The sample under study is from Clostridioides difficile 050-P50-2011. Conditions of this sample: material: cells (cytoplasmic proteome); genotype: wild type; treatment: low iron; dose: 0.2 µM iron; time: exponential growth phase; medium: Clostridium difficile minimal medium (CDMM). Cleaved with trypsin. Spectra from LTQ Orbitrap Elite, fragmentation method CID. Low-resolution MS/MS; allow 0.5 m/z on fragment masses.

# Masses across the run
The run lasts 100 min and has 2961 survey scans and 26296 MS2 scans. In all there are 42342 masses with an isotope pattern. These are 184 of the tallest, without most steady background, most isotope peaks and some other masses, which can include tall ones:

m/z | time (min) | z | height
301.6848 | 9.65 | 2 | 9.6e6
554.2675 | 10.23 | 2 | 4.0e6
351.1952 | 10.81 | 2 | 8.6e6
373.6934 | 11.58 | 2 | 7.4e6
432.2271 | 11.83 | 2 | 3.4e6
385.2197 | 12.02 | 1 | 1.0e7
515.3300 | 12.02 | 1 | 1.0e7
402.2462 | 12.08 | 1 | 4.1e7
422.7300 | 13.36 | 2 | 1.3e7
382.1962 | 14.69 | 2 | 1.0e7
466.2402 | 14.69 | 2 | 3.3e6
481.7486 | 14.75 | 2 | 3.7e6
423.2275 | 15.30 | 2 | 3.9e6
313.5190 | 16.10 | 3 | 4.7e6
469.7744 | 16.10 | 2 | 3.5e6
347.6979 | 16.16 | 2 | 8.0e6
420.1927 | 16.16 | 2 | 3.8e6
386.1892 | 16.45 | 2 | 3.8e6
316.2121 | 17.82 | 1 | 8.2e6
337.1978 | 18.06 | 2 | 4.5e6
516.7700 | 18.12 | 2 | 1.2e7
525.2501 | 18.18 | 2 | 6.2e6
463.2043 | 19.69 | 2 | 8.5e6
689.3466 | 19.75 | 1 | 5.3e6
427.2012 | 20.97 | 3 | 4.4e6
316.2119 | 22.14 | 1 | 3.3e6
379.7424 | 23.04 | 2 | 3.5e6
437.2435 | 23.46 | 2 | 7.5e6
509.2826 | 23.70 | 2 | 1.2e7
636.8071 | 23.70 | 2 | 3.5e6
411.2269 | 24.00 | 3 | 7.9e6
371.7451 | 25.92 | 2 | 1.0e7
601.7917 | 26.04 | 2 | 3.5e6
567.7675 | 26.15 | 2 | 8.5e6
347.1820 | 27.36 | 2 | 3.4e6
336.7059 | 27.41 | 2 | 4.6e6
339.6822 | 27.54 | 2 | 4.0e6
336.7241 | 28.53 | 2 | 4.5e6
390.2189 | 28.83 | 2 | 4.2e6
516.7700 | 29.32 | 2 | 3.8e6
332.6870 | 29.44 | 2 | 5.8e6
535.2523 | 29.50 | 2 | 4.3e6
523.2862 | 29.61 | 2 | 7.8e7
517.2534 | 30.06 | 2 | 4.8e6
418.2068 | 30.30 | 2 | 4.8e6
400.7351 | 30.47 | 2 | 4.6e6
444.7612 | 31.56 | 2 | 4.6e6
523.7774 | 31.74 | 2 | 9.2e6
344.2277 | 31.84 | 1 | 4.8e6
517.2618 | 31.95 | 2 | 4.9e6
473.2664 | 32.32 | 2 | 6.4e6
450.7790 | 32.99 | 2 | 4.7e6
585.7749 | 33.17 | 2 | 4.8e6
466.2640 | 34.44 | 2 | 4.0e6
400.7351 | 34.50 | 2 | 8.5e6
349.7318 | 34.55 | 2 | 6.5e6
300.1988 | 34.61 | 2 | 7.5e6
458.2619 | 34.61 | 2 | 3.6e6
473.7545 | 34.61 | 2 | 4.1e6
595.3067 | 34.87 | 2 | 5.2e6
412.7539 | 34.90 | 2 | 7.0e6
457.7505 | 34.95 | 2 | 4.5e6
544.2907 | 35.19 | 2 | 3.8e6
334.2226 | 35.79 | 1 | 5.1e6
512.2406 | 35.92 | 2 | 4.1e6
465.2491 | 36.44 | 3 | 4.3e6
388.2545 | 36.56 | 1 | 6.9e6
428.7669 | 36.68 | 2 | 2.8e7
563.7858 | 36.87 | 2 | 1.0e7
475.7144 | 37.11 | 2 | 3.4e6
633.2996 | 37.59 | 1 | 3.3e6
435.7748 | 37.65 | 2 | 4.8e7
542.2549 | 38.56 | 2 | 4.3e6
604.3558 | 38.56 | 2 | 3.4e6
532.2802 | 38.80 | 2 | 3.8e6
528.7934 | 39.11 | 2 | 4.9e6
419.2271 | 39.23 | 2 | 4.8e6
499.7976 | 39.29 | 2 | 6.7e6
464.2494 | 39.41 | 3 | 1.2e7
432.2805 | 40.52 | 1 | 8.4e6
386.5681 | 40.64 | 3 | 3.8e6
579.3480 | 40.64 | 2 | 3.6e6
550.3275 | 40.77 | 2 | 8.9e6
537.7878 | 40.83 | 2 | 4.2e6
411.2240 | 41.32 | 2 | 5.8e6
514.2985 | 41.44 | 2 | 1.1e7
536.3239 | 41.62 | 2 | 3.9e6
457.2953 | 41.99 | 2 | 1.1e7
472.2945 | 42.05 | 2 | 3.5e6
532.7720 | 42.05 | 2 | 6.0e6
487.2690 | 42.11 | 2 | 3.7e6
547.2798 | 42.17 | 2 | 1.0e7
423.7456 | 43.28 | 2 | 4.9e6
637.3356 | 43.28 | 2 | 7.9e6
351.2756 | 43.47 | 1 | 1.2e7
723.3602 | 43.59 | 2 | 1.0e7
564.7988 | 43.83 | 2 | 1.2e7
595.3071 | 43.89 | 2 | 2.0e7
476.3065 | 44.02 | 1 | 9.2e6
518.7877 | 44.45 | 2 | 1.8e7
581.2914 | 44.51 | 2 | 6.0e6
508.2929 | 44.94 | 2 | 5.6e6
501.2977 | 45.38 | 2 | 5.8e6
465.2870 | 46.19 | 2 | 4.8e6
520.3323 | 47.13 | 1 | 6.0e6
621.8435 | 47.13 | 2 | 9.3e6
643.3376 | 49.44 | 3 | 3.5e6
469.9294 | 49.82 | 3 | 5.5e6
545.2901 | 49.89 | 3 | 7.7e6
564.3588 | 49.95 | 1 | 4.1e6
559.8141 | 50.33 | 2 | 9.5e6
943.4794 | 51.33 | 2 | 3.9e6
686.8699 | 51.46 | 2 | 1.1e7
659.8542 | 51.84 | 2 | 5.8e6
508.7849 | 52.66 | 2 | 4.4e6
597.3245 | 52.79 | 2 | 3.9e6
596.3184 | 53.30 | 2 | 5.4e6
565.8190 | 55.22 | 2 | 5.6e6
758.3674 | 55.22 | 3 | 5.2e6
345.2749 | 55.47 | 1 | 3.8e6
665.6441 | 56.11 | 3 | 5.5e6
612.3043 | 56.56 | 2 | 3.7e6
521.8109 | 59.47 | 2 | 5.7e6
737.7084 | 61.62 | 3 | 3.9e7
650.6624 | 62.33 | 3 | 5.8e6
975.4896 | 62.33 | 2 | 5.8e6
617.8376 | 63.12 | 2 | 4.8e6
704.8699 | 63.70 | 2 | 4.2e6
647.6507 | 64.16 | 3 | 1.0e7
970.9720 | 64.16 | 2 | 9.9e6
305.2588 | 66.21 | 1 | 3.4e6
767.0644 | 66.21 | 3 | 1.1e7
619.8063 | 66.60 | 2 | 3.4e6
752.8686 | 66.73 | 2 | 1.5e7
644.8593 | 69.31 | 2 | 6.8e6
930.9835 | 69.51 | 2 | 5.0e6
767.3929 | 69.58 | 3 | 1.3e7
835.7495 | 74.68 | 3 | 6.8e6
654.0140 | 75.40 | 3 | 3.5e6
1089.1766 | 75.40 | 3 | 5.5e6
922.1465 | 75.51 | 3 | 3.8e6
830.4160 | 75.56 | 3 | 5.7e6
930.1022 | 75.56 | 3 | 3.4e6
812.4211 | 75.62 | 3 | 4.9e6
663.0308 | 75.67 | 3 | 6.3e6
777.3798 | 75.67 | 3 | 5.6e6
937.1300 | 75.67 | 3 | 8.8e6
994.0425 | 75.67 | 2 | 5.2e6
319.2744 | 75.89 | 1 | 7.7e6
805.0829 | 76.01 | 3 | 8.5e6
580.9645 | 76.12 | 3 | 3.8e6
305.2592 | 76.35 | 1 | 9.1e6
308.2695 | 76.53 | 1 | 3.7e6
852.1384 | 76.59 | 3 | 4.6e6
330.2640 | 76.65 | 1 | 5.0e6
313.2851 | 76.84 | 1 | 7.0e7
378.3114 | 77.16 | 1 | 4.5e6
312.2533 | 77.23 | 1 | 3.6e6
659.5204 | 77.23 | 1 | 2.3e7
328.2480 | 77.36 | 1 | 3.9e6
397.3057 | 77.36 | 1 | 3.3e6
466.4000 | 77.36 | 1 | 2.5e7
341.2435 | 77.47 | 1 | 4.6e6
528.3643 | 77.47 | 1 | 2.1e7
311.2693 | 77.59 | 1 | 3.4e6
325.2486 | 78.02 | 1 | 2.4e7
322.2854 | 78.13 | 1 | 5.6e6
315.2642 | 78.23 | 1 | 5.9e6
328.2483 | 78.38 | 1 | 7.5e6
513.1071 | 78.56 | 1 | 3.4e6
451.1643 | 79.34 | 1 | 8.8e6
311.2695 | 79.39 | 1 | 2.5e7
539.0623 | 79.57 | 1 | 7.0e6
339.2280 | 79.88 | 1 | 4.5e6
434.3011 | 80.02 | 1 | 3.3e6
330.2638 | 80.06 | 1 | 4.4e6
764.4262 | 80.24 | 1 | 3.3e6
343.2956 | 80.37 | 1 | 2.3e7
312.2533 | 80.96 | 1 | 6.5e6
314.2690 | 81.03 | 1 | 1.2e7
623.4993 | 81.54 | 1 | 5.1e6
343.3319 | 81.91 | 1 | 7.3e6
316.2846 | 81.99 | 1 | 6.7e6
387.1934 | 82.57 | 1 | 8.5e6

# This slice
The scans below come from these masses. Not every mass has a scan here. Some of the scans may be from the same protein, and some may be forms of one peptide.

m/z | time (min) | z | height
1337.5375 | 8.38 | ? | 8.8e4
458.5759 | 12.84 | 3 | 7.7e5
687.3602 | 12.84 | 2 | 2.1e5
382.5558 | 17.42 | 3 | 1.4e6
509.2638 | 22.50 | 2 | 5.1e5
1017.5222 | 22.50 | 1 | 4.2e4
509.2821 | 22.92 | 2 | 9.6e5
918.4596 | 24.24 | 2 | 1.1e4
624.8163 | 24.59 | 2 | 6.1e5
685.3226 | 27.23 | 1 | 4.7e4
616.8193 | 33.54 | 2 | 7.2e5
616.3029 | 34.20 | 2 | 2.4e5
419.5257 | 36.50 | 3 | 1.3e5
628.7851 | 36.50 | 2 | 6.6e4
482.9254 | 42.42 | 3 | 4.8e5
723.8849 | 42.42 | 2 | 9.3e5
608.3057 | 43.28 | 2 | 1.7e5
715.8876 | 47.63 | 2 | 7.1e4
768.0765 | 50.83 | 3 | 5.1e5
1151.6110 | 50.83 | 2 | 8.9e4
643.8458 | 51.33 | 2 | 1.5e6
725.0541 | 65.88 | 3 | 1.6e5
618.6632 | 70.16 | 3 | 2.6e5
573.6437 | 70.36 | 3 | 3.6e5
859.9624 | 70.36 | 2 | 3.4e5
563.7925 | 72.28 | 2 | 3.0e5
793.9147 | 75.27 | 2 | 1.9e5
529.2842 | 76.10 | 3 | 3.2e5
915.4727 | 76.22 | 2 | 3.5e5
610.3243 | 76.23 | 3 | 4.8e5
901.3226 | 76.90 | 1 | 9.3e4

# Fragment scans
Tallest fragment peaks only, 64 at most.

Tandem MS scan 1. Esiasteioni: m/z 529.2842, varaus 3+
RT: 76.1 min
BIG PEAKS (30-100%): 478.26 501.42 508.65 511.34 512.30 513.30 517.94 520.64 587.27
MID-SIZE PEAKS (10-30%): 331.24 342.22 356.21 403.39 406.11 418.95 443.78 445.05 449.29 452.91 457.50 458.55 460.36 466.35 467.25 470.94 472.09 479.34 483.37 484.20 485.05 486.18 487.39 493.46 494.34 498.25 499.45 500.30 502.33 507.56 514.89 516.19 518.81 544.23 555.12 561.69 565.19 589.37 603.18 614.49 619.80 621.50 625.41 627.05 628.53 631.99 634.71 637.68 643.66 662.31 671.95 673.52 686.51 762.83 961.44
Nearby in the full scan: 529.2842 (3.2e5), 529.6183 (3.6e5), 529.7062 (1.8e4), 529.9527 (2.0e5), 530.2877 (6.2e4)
Call: ILETYLNNFFVGR
How sure: probable
Close rivals: none in contention
Annotated peaks:
m/z 331.24: y3
m/z 478.26: y4
m/z 625.41: y5
m/z 356.21: b3
m/z 961.44: b8
m/z 555.12: b9^2+
m/z 628.53: b10^2+
m/z 479.34: y4 iso1

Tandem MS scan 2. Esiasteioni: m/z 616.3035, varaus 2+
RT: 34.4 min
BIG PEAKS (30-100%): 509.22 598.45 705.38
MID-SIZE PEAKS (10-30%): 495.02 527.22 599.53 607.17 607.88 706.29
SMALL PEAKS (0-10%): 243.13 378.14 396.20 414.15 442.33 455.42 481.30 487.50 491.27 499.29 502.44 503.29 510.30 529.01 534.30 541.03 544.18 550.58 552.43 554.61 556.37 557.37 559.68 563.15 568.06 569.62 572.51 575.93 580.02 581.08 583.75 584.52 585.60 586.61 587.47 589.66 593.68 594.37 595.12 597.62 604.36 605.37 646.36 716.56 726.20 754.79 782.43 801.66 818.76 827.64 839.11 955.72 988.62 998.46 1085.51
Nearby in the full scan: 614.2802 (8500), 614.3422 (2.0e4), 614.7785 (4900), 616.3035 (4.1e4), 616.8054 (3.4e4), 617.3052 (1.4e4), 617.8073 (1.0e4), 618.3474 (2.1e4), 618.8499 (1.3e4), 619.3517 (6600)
Call: (pyro)-QGGSTIPM(ox)QVSK
How sure: confident
Close rivals: none in contention
Annotated peaks:
m/z 705.38: y6
m/z 414.15: b5
m/z 527.22: b6
m/z 998.46: b10
m/z 1085.51: b11
m/z 495.02: y9-H2O^2+
m/z 396.20: b5-H2O
m/z 509.22: b6-H2O
m/z 499.29: a6
m/z 706.29: y6 iso1

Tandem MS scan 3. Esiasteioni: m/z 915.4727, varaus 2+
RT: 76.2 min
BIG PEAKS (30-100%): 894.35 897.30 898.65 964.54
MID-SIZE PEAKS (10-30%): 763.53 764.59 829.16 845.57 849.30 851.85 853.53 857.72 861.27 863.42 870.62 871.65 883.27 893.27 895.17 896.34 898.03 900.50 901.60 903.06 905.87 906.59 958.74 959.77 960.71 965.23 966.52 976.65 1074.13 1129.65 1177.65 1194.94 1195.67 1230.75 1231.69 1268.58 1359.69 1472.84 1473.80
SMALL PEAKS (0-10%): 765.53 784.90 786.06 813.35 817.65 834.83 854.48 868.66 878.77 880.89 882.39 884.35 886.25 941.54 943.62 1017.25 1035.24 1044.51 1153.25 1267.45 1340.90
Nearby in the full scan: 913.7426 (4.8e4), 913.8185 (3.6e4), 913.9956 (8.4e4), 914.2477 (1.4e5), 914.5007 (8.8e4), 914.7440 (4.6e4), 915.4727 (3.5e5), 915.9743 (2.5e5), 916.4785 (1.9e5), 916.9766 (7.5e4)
Call: DKILETYLNNFFVGR with an M+1 precursor
How sure: unlikely
Close rivals: none in contention
Annotated peaks:
m/z 853.53: y7
m/z 966.52: y8
m/z 1129.65: y9
m/z 1230.75: y10
m/z 1359.69: y11
m/z 1472.84: y12
m/z 857.72: y14^2+
m/z 863.42: b7
m/z 976.65: b8
m/z 854.48: y7 iso1
m/z 1231.69: y10 iso1
m/z 1473.80: y12 iso1

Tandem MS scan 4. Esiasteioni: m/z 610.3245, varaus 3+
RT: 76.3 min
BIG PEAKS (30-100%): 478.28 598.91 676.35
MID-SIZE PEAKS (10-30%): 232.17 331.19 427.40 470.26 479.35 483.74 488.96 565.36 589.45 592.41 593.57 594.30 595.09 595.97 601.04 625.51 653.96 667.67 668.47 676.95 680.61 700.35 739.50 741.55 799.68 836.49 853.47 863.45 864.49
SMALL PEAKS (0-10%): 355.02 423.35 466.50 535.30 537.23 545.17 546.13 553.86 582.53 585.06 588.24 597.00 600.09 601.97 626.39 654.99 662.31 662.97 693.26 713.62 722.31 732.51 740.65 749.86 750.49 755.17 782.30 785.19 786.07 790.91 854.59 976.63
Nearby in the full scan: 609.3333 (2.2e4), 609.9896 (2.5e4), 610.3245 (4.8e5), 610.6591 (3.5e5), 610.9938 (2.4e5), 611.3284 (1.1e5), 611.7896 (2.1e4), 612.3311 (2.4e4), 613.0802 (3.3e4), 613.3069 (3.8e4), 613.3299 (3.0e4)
Relative to scan 1, this peptide measures about 243.12 Da heavier. Recurring here: scan 1's y3 and y4. Shifted by that mass, divided by the ion's charge: that scan's b9^2+ to 676.35 (b11^2+ here), b10^2+ to 749.86 (b12^2+ here).
Call: DKILETYLNNFFVGR
How sure: confident
Close rivals: none in contention
Annotated peaks:
m/z 232.17: y2
m/z 331.19: y3
m/z 478.28: y4
m/z 739.50: y6
m/z 853.47: y7
m/z 427.40: y7^2+
m/z 483.74: y8^2+
m/z 565.36: y9^2+
m/z 680.61: y11^2+
m/z 470.26: b4
m/z 700.35: b6
m/z 863.45: b7
m/z 976.63: b8
m/z 488.96: b8^2+
m/z 676.35: b11^2+
m/z 749.86: b12^2+
m/z 799.68: b13^2+
m/z 722.31: y6-NH3
m/z 423.35: b7-H2O^2+
m/z 479.35: y4 iso1
m/z 740.65: y6 iso1
m/z 854.59: y7 iso1
m/z 864.49: b7 iso1

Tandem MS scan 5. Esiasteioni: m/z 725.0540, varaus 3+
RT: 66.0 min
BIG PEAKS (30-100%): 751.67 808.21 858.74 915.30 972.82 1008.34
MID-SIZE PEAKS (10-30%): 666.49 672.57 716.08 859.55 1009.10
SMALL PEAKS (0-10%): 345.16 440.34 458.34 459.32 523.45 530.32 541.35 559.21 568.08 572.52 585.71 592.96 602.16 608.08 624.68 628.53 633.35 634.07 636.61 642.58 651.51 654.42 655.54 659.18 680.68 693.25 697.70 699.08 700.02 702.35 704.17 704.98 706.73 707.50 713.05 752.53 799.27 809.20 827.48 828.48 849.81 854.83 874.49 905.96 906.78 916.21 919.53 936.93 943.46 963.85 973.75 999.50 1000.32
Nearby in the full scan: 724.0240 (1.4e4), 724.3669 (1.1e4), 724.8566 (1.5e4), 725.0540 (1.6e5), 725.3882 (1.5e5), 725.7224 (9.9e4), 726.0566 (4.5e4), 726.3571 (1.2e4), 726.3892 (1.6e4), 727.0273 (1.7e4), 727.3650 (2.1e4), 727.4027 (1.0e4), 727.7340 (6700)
Call: SAADLTLAESALLAGSTKNPSR
How sure: confident
Close rivals: none in contention
Annotated peaks:
m/z 716.08: y14^2+
m/z 751.67: y15^2+
m/z 808.21: y16^2+
m/z 858.74: y17^2+
m/z 915.30: y18^2+
m/z 972.82: y19^2+
m/z 1008.34: y20^2+
m/z 345.16: b4
m/z 458.34: b5
m/z 642.58: y13-H2O^2+
m/z 666.49: y20-H2O^3+
m/z 654.42: b7-H2O
m/z 672.57: b7 or y20^3+
m/z 459.32: b5 iso1
m/z 655.54: b7-H2O iso1

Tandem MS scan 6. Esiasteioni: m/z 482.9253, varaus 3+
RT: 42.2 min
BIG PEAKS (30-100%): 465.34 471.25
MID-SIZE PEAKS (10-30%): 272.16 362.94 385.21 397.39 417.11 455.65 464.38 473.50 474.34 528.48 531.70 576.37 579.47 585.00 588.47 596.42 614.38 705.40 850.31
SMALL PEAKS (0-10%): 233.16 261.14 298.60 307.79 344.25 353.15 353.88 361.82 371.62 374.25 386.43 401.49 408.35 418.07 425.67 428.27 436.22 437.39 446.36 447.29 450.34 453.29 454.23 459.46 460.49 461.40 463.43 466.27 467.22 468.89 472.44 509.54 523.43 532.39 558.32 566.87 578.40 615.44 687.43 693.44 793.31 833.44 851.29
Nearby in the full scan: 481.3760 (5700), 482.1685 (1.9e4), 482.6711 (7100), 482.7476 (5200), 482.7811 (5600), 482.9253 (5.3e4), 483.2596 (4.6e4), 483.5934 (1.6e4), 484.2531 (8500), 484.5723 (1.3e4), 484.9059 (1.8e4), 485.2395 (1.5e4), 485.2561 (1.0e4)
Call: M(ox)LLTTEQQTIPR
How sure: confident
Close rivals: none in contention
Annotated peaks:
m/z 272.16: y2
m/z 385.21: y3
m/z 614.38: y5
m/z 436.22: y7^2+
m/z 261.14: b2
m/z 374.25: b3
m/z 576.37: b5
m/z 705.40: b6
m/z 833.44: b7
m/z 417.11: b7^2+
m/z 531.70: b9^2+
m/z 588.47: b10^2+
m/z 596.42: y5-H2O
m/z 528.48: y9-H2O^2+
m/z 585.00: y10-H2O^2+
m/z 558.32: b5-H2O
m/z 344.25: b6-H2O^2+
m/z 579.47: b10-H2O^2+
m/z 233.16: a2
m/z 615.44: y5 iso1

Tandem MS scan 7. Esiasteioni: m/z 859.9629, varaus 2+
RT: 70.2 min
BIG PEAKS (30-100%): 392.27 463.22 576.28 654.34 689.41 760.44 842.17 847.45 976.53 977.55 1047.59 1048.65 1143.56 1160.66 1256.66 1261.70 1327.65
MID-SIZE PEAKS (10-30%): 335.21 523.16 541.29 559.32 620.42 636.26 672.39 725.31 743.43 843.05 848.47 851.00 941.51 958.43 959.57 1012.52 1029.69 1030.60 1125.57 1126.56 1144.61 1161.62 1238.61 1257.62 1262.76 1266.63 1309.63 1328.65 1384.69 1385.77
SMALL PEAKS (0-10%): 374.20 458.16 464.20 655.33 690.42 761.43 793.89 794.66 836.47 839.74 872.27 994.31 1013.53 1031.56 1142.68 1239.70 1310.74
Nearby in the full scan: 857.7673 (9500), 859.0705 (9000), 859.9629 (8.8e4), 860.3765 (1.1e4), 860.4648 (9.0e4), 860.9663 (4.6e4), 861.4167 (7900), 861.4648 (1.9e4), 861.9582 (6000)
Call: SAADLTLAESALLAGSTK
How sure: confident
Close rivals: none in contention
Annotated peaks:
m/z 335.21: y3
m/z 392.27: y4
m/z 463.22: y5
m/z 576.28: y6
m/z 689.41: y7
m/z 760.44: y8
m/z 847.45: y9
m/z 976.53: y10
m/z 1047.59: y11
m/z 1160.66: y12
m/z 1261.70: y13
m/z 458.16: b5
m/z 672.39: b7
m/z 872.27: b9
m/z 1143.56: b12
m/z 1256.66: b13
m/z 1327.65: b14
m/z 1384.69: b15
m/z 374.20: y4-H2O
m/z 541.29: b6-H2O
m/z 654.34: b7-H2O
m/z 725.31: b8-H2O
m/z 941.51: b10-H2O
m/z 1012.52: b11-H2O
m/z 1125.57: b12-H2O
m/z 1238.61: b13-H2O
m/z 1309.63: b14-H2O
m/z 559.32: b6 or y6-NH3
m/z 743.43: b8 or y8-NH3
m/z 959.57: b10 or y10-NH3
m/z 1030.60: b11 or y11-NH3
m/z 851.00: parent-H2O^2+
m/z 464.20: y5 iso1
m/z 655.33: b7-H2O iso1
m/z 690.42: y7 iso1
m/z 761.43: y8 iso1
m/z 848.47: y9 iso1
m/z 977.55: y10 iso1
m/z 1013.53: b11-H2O iso1
m/z 1048.65: y11 iso1
m/z 1144.61: b12 iso1
m/z 1161.62: y12 iso1
m/z 1239.70: b13-H2O iso1
m/z 1257.62: b13 iso1
m/z 1262.76: y13 iso1
m/z 1310.74: b14-H2O iso1
m/z 1328.65: b14 iso1
m/z 1385.77: b15 iso1

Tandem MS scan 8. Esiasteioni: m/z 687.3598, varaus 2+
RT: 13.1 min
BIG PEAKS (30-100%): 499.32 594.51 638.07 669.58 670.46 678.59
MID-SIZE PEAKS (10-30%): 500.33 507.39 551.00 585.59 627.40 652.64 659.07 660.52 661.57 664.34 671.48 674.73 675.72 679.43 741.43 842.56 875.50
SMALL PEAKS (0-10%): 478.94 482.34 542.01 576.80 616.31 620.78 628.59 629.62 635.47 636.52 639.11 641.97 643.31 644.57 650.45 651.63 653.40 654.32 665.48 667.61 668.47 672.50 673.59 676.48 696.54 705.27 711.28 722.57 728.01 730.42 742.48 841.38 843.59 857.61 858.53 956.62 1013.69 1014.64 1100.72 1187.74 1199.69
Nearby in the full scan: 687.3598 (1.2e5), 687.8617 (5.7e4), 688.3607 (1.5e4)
Call: VSSSGNTNKPINR
How sure: confident
Close rivals: none in contention
Annotated peaks:
m/z 499.32: y4
m/z 627.40: y5
m/z 741.43: y6
m/z 842.56: y7
m/z 956.62: y8
m/z 1013.69: y9
m/z 507.39: y9^2+
m/z 1100.72: y10
m/z 551.00: y10^2+
m/z 1187.74: y11
m/z 594.51: y11^2+
m/z 638.07: y12^2+
m/z 875.50: b9
m/z 1199.69: b12
m/z 482.34: y4-NH3
m/z 616.31: b7-NH3
m/z 678.59: parent-H2O^2+
m/z 500.33: y4 iso1
m/z 628.59: y5 iso1
m/z 742.48: y6 iso1
m/z 843.59: y7 iso1
m/z 1014.64: y9 iso1

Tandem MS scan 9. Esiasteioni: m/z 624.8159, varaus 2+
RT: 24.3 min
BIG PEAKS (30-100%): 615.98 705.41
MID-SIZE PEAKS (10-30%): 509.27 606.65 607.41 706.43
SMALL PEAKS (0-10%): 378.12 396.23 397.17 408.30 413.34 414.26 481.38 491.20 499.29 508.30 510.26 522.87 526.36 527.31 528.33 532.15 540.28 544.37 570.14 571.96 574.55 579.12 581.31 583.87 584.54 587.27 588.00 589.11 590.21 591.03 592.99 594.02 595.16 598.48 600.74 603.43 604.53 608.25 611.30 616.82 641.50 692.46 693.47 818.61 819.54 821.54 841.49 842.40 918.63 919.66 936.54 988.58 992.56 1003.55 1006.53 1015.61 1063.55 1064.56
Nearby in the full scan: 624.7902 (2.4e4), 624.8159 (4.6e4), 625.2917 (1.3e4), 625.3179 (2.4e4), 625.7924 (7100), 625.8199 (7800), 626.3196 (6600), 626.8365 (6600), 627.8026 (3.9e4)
Call: QGGSTIPM(ox)QVSK
How sure: confident
Close rivals: none in contention
Annotated peaks:
m/z 705.41: y6
m/z 818.61: y7
m/z 919.66: y8
m/z 1063.55: y10
m/z 544.37: b6
m/z 988.58: y9-H2O
m/z 414.26: b5-NH3
m/z 526.36: b6-H2O
m/z 615.98: parent-H2O^2+
m/z 706.43: y6 iso1
m/z 819.54: y7 iso1
m/z 1064.56: y10 iso1

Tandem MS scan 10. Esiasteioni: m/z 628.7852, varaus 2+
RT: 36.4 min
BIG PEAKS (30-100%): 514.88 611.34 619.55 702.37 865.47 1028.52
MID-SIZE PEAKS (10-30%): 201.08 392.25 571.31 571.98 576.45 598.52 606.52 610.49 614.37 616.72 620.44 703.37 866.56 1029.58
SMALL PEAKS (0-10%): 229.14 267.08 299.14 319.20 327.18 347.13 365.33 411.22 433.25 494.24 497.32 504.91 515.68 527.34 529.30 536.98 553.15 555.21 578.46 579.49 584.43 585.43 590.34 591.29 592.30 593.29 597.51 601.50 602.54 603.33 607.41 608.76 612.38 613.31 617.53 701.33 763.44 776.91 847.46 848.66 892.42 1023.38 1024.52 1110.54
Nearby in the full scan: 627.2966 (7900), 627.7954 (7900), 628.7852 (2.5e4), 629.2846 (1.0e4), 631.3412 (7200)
Call: DIYYAHEMSK
How sure: confident
Close rivals: none in contention
Annotated peaks:
m/z 365.33: y3
m/z 494.24: y4
m/z 702.37: y6
m/z 865.47: y7
m/z 433.25: y7^2+
m/z 1028.52: y8
m/z 514.88: y8^2+
m/z 571.31: y9^2+
m/z 229.14: b2
m/z 392.25: b3
m/z 555.21: b4
m/z 763.44: b6
m/z 892.42: b7
m/z 1023.38: b8
m/z 1110.54: b9
m/z 613.31: y5-H2O
m/z 614.37: y5-NH3
m/z 847.46: y7-H2O
m/z 201.08: a2
m/z 527.34: a4
m/z 619.55: parent-H2O^2+
m/z 703.37: y6 iso1
m/z 866.56: y7 iso1
m/z 1024.52: b8 iso1
m/z 1029.58: y8 iso1

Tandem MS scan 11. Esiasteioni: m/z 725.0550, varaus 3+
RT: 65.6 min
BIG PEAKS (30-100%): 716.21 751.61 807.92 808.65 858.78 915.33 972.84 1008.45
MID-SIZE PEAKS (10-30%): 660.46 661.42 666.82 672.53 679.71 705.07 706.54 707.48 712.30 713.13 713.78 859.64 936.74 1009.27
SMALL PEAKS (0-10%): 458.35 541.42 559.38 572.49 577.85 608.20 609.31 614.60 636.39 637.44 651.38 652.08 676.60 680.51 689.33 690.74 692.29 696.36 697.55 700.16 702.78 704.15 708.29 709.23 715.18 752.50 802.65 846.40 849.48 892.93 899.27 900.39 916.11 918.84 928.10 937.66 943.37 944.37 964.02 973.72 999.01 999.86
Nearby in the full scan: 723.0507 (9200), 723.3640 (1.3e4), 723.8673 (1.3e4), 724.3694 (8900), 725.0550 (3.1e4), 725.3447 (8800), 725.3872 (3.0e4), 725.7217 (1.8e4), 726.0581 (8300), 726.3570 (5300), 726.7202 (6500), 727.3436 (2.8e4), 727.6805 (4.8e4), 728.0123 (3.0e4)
Same precursor as scan 5 and at about the same time. Recurring here: scan 5's b5, y14^2+, y15^2+, y16^2+, y17^2+, y18^2+, y19^2+ and y20^2+.
Call: SAADLTLAESALLAGSTKNPSR
How sure: confident
Close rivals: none in contention
Annotated peaks:
m/z 846.40: y8
m/z 608.20: y12^2+
m/z 651.38: y13^2+
m/z 716.21: y14^2+
m/z 751.61: y15^2+
m/z 807.92: y16^2+
m/z 858.78: y17^2+
m/z 915.33: y18^2+
m/z 972.84: y19^2+
m/z 1008.45: y20^2+
m/z 458.35: b5
m/z 559.38: b6
m/z 672.53: b7 or y20^3+

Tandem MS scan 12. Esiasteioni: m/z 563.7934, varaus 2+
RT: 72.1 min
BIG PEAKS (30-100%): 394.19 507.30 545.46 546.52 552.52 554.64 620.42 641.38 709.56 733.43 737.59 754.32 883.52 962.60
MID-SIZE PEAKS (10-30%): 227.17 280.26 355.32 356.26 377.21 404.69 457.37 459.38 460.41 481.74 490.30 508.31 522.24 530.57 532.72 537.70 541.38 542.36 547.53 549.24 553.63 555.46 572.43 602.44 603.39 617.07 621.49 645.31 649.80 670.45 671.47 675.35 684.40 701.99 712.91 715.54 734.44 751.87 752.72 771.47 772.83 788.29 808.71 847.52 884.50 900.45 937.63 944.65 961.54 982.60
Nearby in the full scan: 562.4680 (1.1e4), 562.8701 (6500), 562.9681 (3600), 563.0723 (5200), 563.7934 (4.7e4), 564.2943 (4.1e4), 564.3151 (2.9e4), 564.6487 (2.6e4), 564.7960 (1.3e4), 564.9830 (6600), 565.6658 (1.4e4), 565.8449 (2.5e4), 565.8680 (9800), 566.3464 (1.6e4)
Call: ILETYLNNF
How sure: confident
Close rivals: none in contention
Annotated peaks:
m/z 280.26: y2
m/z 394.19: y3
m/z 507.30: y4
m/z 670.45: y5
m/z 771.47: y6
m/z 900.45: y7
m/z 227.17: b2
m/z 356.26: b3
m/z 457.37: b4
m/z 620.42: b5
m/z 733.43: b6
m/z 847.52: b7
m/z 961.54: b8
m/z 377.21: y3-NH3
m/z 490.30: y4-NH3
m/z 602.44: b5-H2O
m/z 554.64: parent-H2O^2+
m/z 508.31: y4 iso1
m/z 621.49: b5 iso1
m/z 671.47: y5 iso1
m/z 734.44: b6 iso1

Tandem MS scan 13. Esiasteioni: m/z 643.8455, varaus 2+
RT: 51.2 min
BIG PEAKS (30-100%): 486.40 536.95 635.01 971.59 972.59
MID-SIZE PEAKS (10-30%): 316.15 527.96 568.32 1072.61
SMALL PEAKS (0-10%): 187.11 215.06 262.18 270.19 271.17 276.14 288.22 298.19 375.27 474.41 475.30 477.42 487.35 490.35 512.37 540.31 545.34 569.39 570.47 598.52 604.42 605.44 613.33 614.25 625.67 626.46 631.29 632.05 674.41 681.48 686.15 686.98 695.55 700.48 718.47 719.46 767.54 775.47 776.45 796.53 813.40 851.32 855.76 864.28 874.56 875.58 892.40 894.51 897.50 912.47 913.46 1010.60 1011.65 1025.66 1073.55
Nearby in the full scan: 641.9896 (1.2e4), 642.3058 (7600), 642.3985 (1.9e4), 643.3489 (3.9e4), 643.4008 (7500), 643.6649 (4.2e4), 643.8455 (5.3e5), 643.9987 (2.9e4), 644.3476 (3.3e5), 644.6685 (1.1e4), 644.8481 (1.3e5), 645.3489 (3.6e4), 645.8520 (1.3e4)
Call: DVTPVTEAVLDK
How sure: confident
Close rivals: none in contention
Annotated peaks:
m/z 262.18: y2
m/z 375.27: y3
m/z 474.41: y4
m/z 545.34: y5
m/z 674.41: y6
m/z 775.47: y7
m/z 874.56: y8
m/z 971.59: y9
m/z 486.40: y9^2+
m/z 1072.61: y10
m/z 536.95: y10^2+
m/z 215.06: b2
m/z 316.15: b3
m/z 613.33: b6
m/z 813.40: b8
m/z 912.47: b9
m/z 527.96: y10-H2O^2+
m/z 298.19: b3-H2O
m/z 894.51: b9-H2O
m/z 187.11: a2
m/z 635.01: parent-H2O^2+
m/z 614.25: b6 iso1
m/z 776.45: y7 iso1
m/z 875.58: y8 iso1
m/z 913.46: b9 iso1
m/z 972.59: y9 iso1
m/z 1073.55: y10 iso1

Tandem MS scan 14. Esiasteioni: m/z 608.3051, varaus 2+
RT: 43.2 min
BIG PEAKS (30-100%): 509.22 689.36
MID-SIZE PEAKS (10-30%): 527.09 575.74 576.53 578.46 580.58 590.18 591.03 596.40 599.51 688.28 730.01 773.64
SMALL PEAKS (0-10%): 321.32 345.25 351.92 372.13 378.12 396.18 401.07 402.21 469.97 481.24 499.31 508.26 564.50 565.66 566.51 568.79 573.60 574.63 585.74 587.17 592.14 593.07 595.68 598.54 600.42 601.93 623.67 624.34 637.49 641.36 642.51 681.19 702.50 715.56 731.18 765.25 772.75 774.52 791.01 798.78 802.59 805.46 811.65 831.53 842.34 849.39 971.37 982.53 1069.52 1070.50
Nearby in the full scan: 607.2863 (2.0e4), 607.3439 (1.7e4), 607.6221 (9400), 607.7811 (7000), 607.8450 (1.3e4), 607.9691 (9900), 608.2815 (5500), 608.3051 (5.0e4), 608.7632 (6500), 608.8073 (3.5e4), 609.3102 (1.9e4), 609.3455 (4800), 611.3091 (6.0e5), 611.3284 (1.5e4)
Against scan 2, this peptide measures about 16.00 Da lighter. The peaks in common include scan 2's b6. Moved by the same mass: scan 2's b10 to 982.53, b11 to 1069.52, y6 to 689.36.
Call: (pyro)-QGGSTIPMQVSK
How sure: probable
Close rivals: none in contention
Annotated peaks:
m/z 689.36: y6
m/z 802.59: y7
m/z 527.09: b6
m/z 624.34: b7
m/z 982.53: b10
m/z 1069.52: b11
m/z 396.18: b5-H2O
m/z 509.22: b6-H2O
m/z 596.40: a7
m/z 599.51: parent-H2O^2+

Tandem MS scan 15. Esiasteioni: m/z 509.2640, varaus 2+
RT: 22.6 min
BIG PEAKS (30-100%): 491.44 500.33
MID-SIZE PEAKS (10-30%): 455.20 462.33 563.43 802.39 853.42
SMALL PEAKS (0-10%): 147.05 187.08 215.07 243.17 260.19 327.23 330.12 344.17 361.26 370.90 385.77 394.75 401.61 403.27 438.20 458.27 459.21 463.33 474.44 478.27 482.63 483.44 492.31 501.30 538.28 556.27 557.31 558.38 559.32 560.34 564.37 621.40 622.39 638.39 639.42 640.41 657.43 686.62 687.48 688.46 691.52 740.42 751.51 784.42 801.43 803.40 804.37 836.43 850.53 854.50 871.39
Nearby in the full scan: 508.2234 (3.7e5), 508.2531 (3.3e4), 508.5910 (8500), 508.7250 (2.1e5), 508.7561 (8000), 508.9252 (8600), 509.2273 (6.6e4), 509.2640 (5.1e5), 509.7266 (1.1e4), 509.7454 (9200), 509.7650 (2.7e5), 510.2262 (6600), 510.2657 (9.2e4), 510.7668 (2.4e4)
Call: (pyro)-QTNQTTTIK
How sure: confident
Close rivals: none in contention
Annotated peaks:
m/z 260.19: y2
m/z 361.26: y3
m/z 462.33: y4
m/z 563.43: y5
m/z 691.52: y6
m/z 403.27: y7^2+
m/z 455.20: b4
m/z 556.27: b5
m/z 871.39: b8
m/z 438.20: b4-NH3
m/z 639.42: b6-H2O
m/z 740.42: b7-H2O
m/z 853.42: b8-H2O
m/z 500.33: parent-H2O^2+
m/z 463.33: y4 iso1
m/z 557.31: b5 iso1
m/z 564.37: y5 iso1
m/z 640.41: b6-H2O iso1

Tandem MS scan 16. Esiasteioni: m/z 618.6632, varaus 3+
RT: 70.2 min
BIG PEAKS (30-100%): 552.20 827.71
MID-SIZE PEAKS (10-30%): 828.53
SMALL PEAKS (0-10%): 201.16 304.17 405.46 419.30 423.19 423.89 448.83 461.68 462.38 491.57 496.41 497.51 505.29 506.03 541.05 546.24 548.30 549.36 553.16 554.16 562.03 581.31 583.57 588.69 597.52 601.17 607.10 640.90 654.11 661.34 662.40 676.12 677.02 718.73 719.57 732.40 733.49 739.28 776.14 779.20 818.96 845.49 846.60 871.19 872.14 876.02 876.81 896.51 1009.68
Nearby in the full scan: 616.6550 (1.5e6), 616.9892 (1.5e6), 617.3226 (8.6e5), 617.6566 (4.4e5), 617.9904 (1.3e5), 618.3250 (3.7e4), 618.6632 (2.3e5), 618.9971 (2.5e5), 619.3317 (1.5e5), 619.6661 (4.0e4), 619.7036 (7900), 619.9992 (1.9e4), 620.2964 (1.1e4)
Call: ISPYLQHAVIAIEDER
How sure: confident
Close rivals: none in contention
Annotated peaks:
m/z 304.17: y2
m/z 548.30: y4
m/z 661.34: y5
m/z 732.40: y6
m/z 845.49: y7
m/z 827.71: y14^2+
m/z 552.20: y14^3+
m/z 871.19: y15^2+
m/z 1009.68: b9
m/z 505.29: b9^2+
m/z 562.03: b10^2+
m/z 597.52: b11^2+
m/z 654.11: b12^2+
m/z 718.73: b13^2+
m/z 776.14: b14^2+
m/z 549.36: y4 iso1
m/z 662.40: y5 iso1
m/z 733.49: y6 iso1
m/z 846.60: y7 iso1

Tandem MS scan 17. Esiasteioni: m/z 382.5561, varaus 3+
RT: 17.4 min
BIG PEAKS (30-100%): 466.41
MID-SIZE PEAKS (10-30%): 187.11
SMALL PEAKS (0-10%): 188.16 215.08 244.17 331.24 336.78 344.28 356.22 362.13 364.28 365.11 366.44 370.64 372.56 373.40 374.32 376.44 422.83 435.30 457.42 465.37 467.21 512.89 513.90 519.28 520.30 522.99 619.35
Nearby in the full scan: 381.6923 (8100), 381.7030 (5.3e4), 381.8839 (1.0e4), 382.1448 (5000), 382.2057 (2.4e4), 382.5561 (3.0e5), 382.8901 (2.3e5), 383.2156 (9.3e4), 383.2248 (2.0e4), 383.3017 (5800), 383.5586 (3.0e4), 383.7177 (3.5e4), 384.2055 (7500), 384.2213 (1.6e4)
Call: TLSTAPSVNKK
How sure: confident
Close rivals: none in contention
Annotated peaks:
m/z 336.78: y6^2+
m/z 372.56: y7^2+
m/z 466.41: y9^2+
m/z 522.99: y10^2+
m/z 215.08: b2
m/z 187.11: a2
m/z 370.64: b8-H2O^2+ or b8-NH3^2+

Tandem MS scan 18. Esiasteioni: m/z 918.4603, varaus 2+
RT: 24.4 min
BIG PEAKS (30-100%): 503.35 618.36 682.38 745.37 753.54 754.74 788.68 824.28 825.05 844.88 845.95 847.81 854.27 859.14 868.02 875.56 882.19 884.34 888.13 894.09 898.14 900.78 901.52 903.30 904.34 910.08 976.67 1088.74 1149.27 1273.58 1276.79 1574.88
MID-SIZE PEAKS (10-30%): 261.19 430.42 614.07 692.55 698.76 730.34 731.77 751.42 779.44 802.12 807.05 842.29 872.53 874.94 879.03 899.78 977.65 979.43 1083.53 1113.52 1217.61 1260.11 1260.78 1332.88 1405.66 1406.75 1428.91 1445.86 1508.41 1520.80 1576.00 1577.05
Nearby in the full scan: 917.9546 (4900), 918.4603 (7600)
Call: TSKLEGNETKEDLENK with an M+1 precursor
How sure: confident
Close rivals: none in contention
Annotated peaks:
m/z 261.19: y2
m/z 503.35: y4
m/z 618.36: y5
m/z 875.56: y7
m/z 976.67: y8
m/z 1276.79: y11
m/z 1405.66: y12
m/z 824.28: y14^2+
m/z 430.42: b4
m/z 1088.74: b10
m/z 1217.61: b11
m/z 1332.88: b12
m/z 1445.86: b13
m/z 1574.88: b14
m/z 1428.91: b13-NH3
m/z 730.34: b7 or y6-NH3
m/z 977.65: y8 iso1
m/z 1576.00: b14 iso1

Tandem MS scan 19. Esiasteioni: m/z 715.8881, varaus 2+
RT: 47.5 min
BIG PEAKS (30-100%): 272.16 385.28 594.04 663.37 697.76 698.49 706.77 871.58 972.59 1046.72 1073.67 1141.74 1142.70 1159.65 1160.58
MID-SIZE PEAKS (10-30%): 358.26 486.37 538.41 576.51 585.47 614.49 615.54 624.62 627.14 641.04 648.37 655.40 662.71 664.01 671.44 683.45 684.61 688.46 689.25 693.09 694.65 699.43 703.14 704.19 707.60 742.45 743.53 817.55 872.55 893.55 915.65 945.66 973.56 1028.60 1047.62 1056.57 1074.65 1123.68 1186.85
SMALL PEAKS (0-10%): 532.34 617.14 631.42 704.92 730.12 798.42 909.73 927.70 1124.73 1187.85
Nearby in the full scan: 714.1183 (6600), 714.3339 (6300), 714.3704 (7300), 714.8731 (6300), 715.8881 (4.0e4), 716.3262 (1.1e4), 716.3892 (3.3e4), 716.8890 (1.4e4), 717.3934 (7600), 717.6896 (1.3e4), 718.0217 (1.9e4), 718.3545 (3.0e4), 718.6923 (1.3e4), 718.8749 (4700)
Relative to scan 6, the neutral mass is about 15.99 Da lighter. Shared peaks include that scan's y2, y3 and y5. Moved by the same mass: that scan's b3 to 358.26, b7 to 817.55.
Call: MLLTTEQQTIPR
How sure: confident
Close rivals: none in contention
Annotated peaks:
m/z 272.16: y2
m/z 385.28: y3
m/z 486.37: y4
m/z 614.49: y5
m/z 742.45: y6
m/z 871.58: y7
m/z 972.59: y8
m/z 1073.67: y9
m/z 1186.85: y10
m/z 594.04: y10^2+
m/z 358.26: b3
m/z 817.55: b7
m/z 945.66: b8
m/z 1046.72: b9
m/z 1159.65: b10
m/z 1056.57: y9-NH3
m/z 671.44: b6-H2O
m/z 1028.60: b9-H2O
m/z 1141.74: b10-H2O
m/z 532.34: a5
m/z 706.77: parent-H2O^2+
m/z 872.55: y7 iso1
m/z 973.56: y8 iso1
m/z 1047.62: b9 iso1
m/z 1074.65: y9 iso1
m/z 1142.70: b10-H2O iso1
m/z 1160.58: b10 iso1
m/z 1187.85: y10 iso1

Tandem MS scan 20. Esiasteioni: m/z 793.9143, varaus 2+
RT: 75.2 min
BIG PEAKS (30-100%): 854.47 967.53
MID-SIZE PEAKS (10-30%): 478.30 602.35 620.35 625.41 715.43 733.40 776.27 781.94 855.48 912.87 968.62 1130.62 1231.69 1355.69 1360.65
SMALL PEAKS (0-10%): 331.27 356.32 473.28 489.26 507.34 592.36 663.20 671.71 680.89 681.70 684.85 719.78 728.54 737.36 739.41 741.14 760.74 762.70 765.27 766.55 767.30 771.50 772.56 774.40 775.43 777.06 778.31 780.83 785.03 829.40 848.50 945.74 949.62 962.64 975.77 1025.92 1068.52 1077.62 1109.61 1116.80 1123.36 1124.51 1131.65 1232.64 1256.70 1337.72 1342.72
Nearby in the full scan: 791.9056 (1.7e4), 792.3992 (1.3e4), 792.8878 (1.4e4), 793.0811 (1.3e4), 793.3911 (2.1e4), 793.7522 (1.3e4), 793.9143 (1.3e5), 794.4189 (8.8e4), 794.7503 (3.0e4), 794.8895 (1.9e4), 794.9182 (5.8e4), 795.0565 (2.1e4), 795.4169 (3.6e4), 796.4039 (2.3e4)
Against scan 1, this peptide measures about 0.98 Da heavier. The peaks in common include scan 1's b3, y3, y4 and y5.
Call: ILETYLN(deam)NFFVGR
How sure: probable
Close rivals: ILETYLNN(deam)FFVGR (unlikely)
Annotated peaks, assuming the first:
m/z 331.27: y3
m/z 478.30: y4
m/z 625.41: y5
m/z 739.41: y6
m/z 854.47: y7
m/z 967.53: y8
m/z 1130.62: y9
m/z 1231.69: y10
m/z 1360.65: y11
m/z 680.89: y11^2+
m/z 737.36: y12^2+
m/z 356.32: b3
m/z 620.35: b5
m/z 733.40: b6
m/z 848.50: b7
m/z 962.64: b8
m/z 1109.61: b9
m/z 1256.70: b10
m/z 1355.69: b11
m/z 1342.72: y11-H2O
m/z 602.35: b5-H2O
m/z 715.43: b6-H2O
m/z 1337.72: b11-H2O
m/z 592.36: a5
m/z 785.03: parent-H2O^2+
m/z 855.48: y7 iso1
m/z 968.62: y8 iso1
m/z 1131.65: y9 iso1
m/z 1232.64: y10 iso1

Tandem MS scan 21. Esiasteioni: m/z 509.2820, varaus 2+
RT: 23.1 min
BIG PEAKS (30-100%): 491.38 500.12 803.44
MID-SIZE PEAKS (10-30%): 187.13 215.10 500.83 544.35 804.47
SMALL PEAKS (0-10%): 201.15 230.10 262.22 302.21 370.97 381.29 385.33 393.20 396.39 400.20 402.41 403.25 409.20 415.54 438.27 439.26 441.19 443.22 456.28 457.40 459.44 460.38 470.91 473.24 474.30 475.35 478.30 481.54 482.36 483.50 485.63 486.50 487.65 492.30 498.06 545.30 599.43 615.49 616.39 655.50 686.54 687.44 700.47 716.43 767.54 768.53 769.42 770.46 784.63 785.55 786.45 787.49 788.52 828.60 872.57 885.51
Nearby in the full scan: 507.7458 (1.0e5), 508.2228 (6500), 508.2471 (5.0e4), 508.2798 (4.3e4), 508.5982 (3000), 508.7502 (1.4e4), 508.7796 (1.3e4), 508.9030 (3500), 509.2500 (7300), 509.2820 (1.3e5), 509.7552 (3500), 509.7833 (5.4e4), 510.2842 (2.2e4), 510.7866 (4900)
Call: TLSTAPSVNK
How sure: probable
Close rivals: none in contention
Annotated peaks:
m/z 544.35: y5
m/z 615.49: y6
m/z 716.43: y7
m/z 803.44: y8
m/z 402.41: y8^2+
m/z 215.10: b2
m/z 302.21: b3
m/z 403.25: b4
m/z 474.30: b5
m/z 785.55: y8-H2O
m/z 786.45: y8-NH3
m/z 385.33: b4-H2O
m/z 456.28: b5-H2O
m/z 187.13: a2
m/z 500.12: parent-H2O^2+
m/z 457.40: b5-H2O iso1
m/z 475.35: b5 iso1
m/z 545.30: y5 iso1
m/z 616.39: y6 iso1
m/z 804.47: y8 iso1

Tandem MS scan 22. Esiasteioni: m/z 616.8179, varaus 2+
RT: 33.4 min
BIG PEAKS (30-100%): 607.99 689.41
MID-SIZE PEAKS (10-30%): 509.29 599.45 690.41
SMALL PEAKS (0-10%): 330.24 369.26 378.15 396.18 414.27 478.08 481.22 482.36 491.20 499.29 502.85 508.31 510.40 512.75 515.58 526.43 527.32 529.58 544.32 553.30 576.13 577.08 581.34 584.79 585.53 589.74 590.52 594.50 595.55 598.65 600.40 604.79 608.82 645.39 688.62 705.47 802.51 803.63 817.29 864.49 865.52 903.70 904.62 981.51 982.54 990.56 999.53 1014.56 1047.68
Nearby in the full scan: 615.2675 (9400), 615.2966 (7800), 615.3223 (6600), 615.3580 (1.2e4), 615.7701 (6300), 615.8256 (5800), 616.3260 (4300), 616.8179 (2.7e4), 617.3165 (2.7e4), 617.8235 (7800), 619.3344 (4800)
Compared with scan 9, this peptide measures about 16.00 Da lighter. Shared peaks include that scan's b6. Shifted by that mass: scan 9's y6 to 689.41, y7 to 802.51, y8 to 903.70.
Call: QGGSTIPMQVSK
How sure: confident
Close rivals: none in contention
Annotated peaks:
m/z 689.41: y6
m/z 802.51: y7
m/z 903.70: y8
m/z 990.56: y9
m/z 544.32: b6
m/z 414.27: b5-NH3
m/z 526.43: b6-H2O
m/z 607.99: parent-H2O^2+
m/z 690.41: y6 iso1
m/z 904.62: y8 iso1

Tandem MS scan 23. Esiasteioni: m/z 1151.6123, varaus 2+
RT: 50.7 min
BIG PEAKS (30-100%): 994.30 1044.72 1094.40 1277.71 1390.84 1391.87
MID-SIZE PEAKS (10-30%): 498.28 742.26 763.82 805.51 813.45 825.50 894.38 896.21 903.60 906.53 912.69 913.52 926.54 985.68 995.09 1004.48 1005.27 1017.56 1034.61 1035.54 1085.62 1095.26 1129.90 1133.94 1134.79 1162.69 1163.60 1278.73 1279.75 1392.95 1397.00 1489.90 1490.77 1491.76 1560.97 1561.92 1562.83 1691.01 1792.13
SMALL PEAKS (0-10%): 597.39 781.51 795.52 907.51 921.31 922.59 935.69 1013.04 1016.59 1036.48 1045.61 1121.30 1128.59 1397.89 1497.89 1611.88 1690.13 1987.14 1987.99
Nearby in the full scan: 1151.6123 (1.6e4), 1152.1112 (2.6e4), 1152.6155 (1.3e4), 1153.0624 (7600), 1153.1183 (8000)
Compared with scan 13, this peptide measures about 1015.53 Da heavier. The peaks in common include scan 13's b8. Moved by the same mass: that scan's y2 to 1277.71 (y11 here), y3 to 1390.84 (y12 here), y4 to 1489.90 (y13 here), y5 to 1560.97 (y14 here), y9 to 1987.14 (y18 here).
Call: DVTPVTEAVLDKQTNQTTTIK
How sure: confident
Close rivals: none in contention
Annotated peaks:
m/z 805.51: y7
m/z 906.53: y8
m/z 1034.61: y9
m/z 1162.69: y10
m/z 1277.71: y11
m/z 1390.84: y12
m/z 1489.90: y13
m/z 1560.97: y14
m/z 896.21: y16^2+
m/z 1987.14: y18
m/z 994.30: y18^2+
m/z 1044.72: y19^2+
m/z 1094.40: y20^2+
m/z 813.45: b8
m/z 1497.89: b14
m/z 1611.88: b15
m/z 921.31: b17^2+
m/z 1016.59: y9-H2O
m/z 1017.56: y9-NH3
m/z 795.52: b8-H2O
m/z 1013.04: b19-H2O^2+
m/z 907.51: y8 iso1
m/z 1035.54: y9 iso1
m/z 1163.60: y10 iso1
m/z 1278.73: y11 iso1
m/z 1391.87: y12 iso1
m/z 1490.77: y13 iso1
m/z 1561.92: y14 iso1
m/z 1987.99: y18 iso1

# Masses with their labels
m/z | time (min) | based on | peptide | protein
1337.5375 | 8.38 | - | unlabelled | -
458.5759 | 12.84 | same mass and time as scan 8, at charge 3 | VSSSGNTNKPINR | Penicillin-binding protein 1A (A0A069A6Z7)
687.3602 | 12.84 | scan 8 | VSSSGNTNKPINR | Penicillin-binding protein 1A (A0A069A6Z7)
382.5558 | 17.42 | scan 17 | TLSTAPSVNKK | Penicillin-binding protein 1A (A0A069A6Z7)
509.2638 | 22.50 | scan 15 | (pyro)-QTNQTTTIK | Penicillin-binding protein 1A (A0A069A6Z7)
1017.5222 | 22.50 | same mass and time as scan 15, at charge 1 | (pyro)-QTNQTTTIK | Penicillin-binding protein 1A (A0A069A6Z7)
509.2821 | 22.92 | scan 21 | TLSTAPSVNK | Penicillin-binding protein 1A (A0A069A6Z7)
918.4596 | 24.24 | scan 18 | TSKLEGNETKEDLENK with an M+1 precursor | Penicillin-binding protein 1A (A0A069A6Z7)
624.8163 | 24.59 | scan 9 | QGGSTIPM(ox)QVSK | Penicillin-binding protein 1A (A0A069A6Z7)
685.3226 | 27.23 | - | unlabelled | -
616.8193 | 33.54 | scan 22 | QGGSTIPMQVSK | Penicillin-binding protein 1A (A0A069A6Z7)
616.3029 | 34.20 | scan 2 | (pyro)-QGGSTIPM(ox)QVSK | Penicillin-binding protein 1A (A0A069A6Z7)
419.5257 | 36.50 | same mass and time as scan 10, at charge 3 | DIYYAHEMSK | Penicillin-binding protein 1A (A0A069A6Z7)
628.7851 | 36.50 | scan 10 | DIYYAHEMSK | Penicillin-binding protein 1A (A0A069A6Z7)
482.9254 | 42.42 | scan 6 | M(ox)LLTTEQQTIPR | Penicillin-binding protein 1A (A0A069A6Z7)
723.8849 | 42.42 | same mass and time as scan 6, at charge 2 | M(ox)LLTTEQQTIPR | Penicillin-binding protein 1A (A0A069A6Z7)
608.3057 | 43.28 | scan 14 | (pyro)-QGGSTIPMQVSK | Penicillin-binding protein 1A (A0A069A6Z7)
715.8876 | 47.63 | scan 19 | MLLTTEQQTIPR | Penicillin-binding protein 1A (A0A069A6Z7)
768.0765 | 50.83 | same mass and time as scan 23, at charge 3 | DVTPVTEAVLDKQTNQTTTIK | Penicillin-binding protein 1A (A0A069A6Z7)
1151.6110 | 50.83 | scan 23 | DVTPVTEAVLDKQTNQTTTIK | Penicillin-binding protein 1A (A0A069A6Z7)
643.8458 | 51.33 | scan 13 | DVTPVTEAVLDK | Penicillin-binding protein 1A (A0A069A6Z7)
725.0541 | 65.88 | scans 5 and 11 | SAADLTLAESALLAGSTKNPSR | Penicillin-binding protein 1A (A0A069A6Z7)
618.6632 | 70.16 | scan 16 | ISPYLQHAVIAIEDER | Penicillin-binding protein 1A (A0A069A6Z7)
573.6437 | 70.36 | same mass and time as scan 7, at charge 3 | SAADLTLAESALLAGSTK | Penicillin-binding protein 1A (A0A069A6Z7)
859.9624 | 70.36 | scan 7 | SAADLTLAESALLAGSTK | Penicillin-binding protein 1A (A0A069A6Z7)
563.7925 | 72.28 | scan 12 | ILETYLNNF | Penicillin-binding protein 1A (A0A069A6Z7)
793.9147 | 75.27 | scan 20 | ILETYLN(deam)NFFVGR (site uncertain) | Penicillin-binding protein 1A (A0A069A6Z7)
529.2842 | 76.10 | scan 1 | ILETYLNNFFVGR | Penicillin-binding protein 1A (A0A069A6Z7)
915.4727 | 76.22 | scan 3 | DKILETYLNNFFVGR with an M+1 precursor (only a guess) | Penicillin-binding protein 1A (A0A069A6Z7), if the peptide is right
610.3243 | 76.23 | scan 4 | DKILETYLNNFFVGR | Penicillin-binding protein 1A (A0A069A6Z7)
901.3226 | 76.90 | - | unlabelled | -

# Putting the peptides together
- Scans 1, 2, 4, 5, 6, 7, 8, 9, 10, 11, 12, 13, 14, 15, 16, 17, 18, 19, 20, 21, 22 and 23: 16 peptides of Penicillin-binding protein 1A (BN1095_480013, A0A069A6Z7). These scans cover residues 17-29, 81-101, 107-117, 125-140, 165-188, 192-201, 206-220, 236-257 and 263-278 of its 897 residues. Scan 3 may belong here too.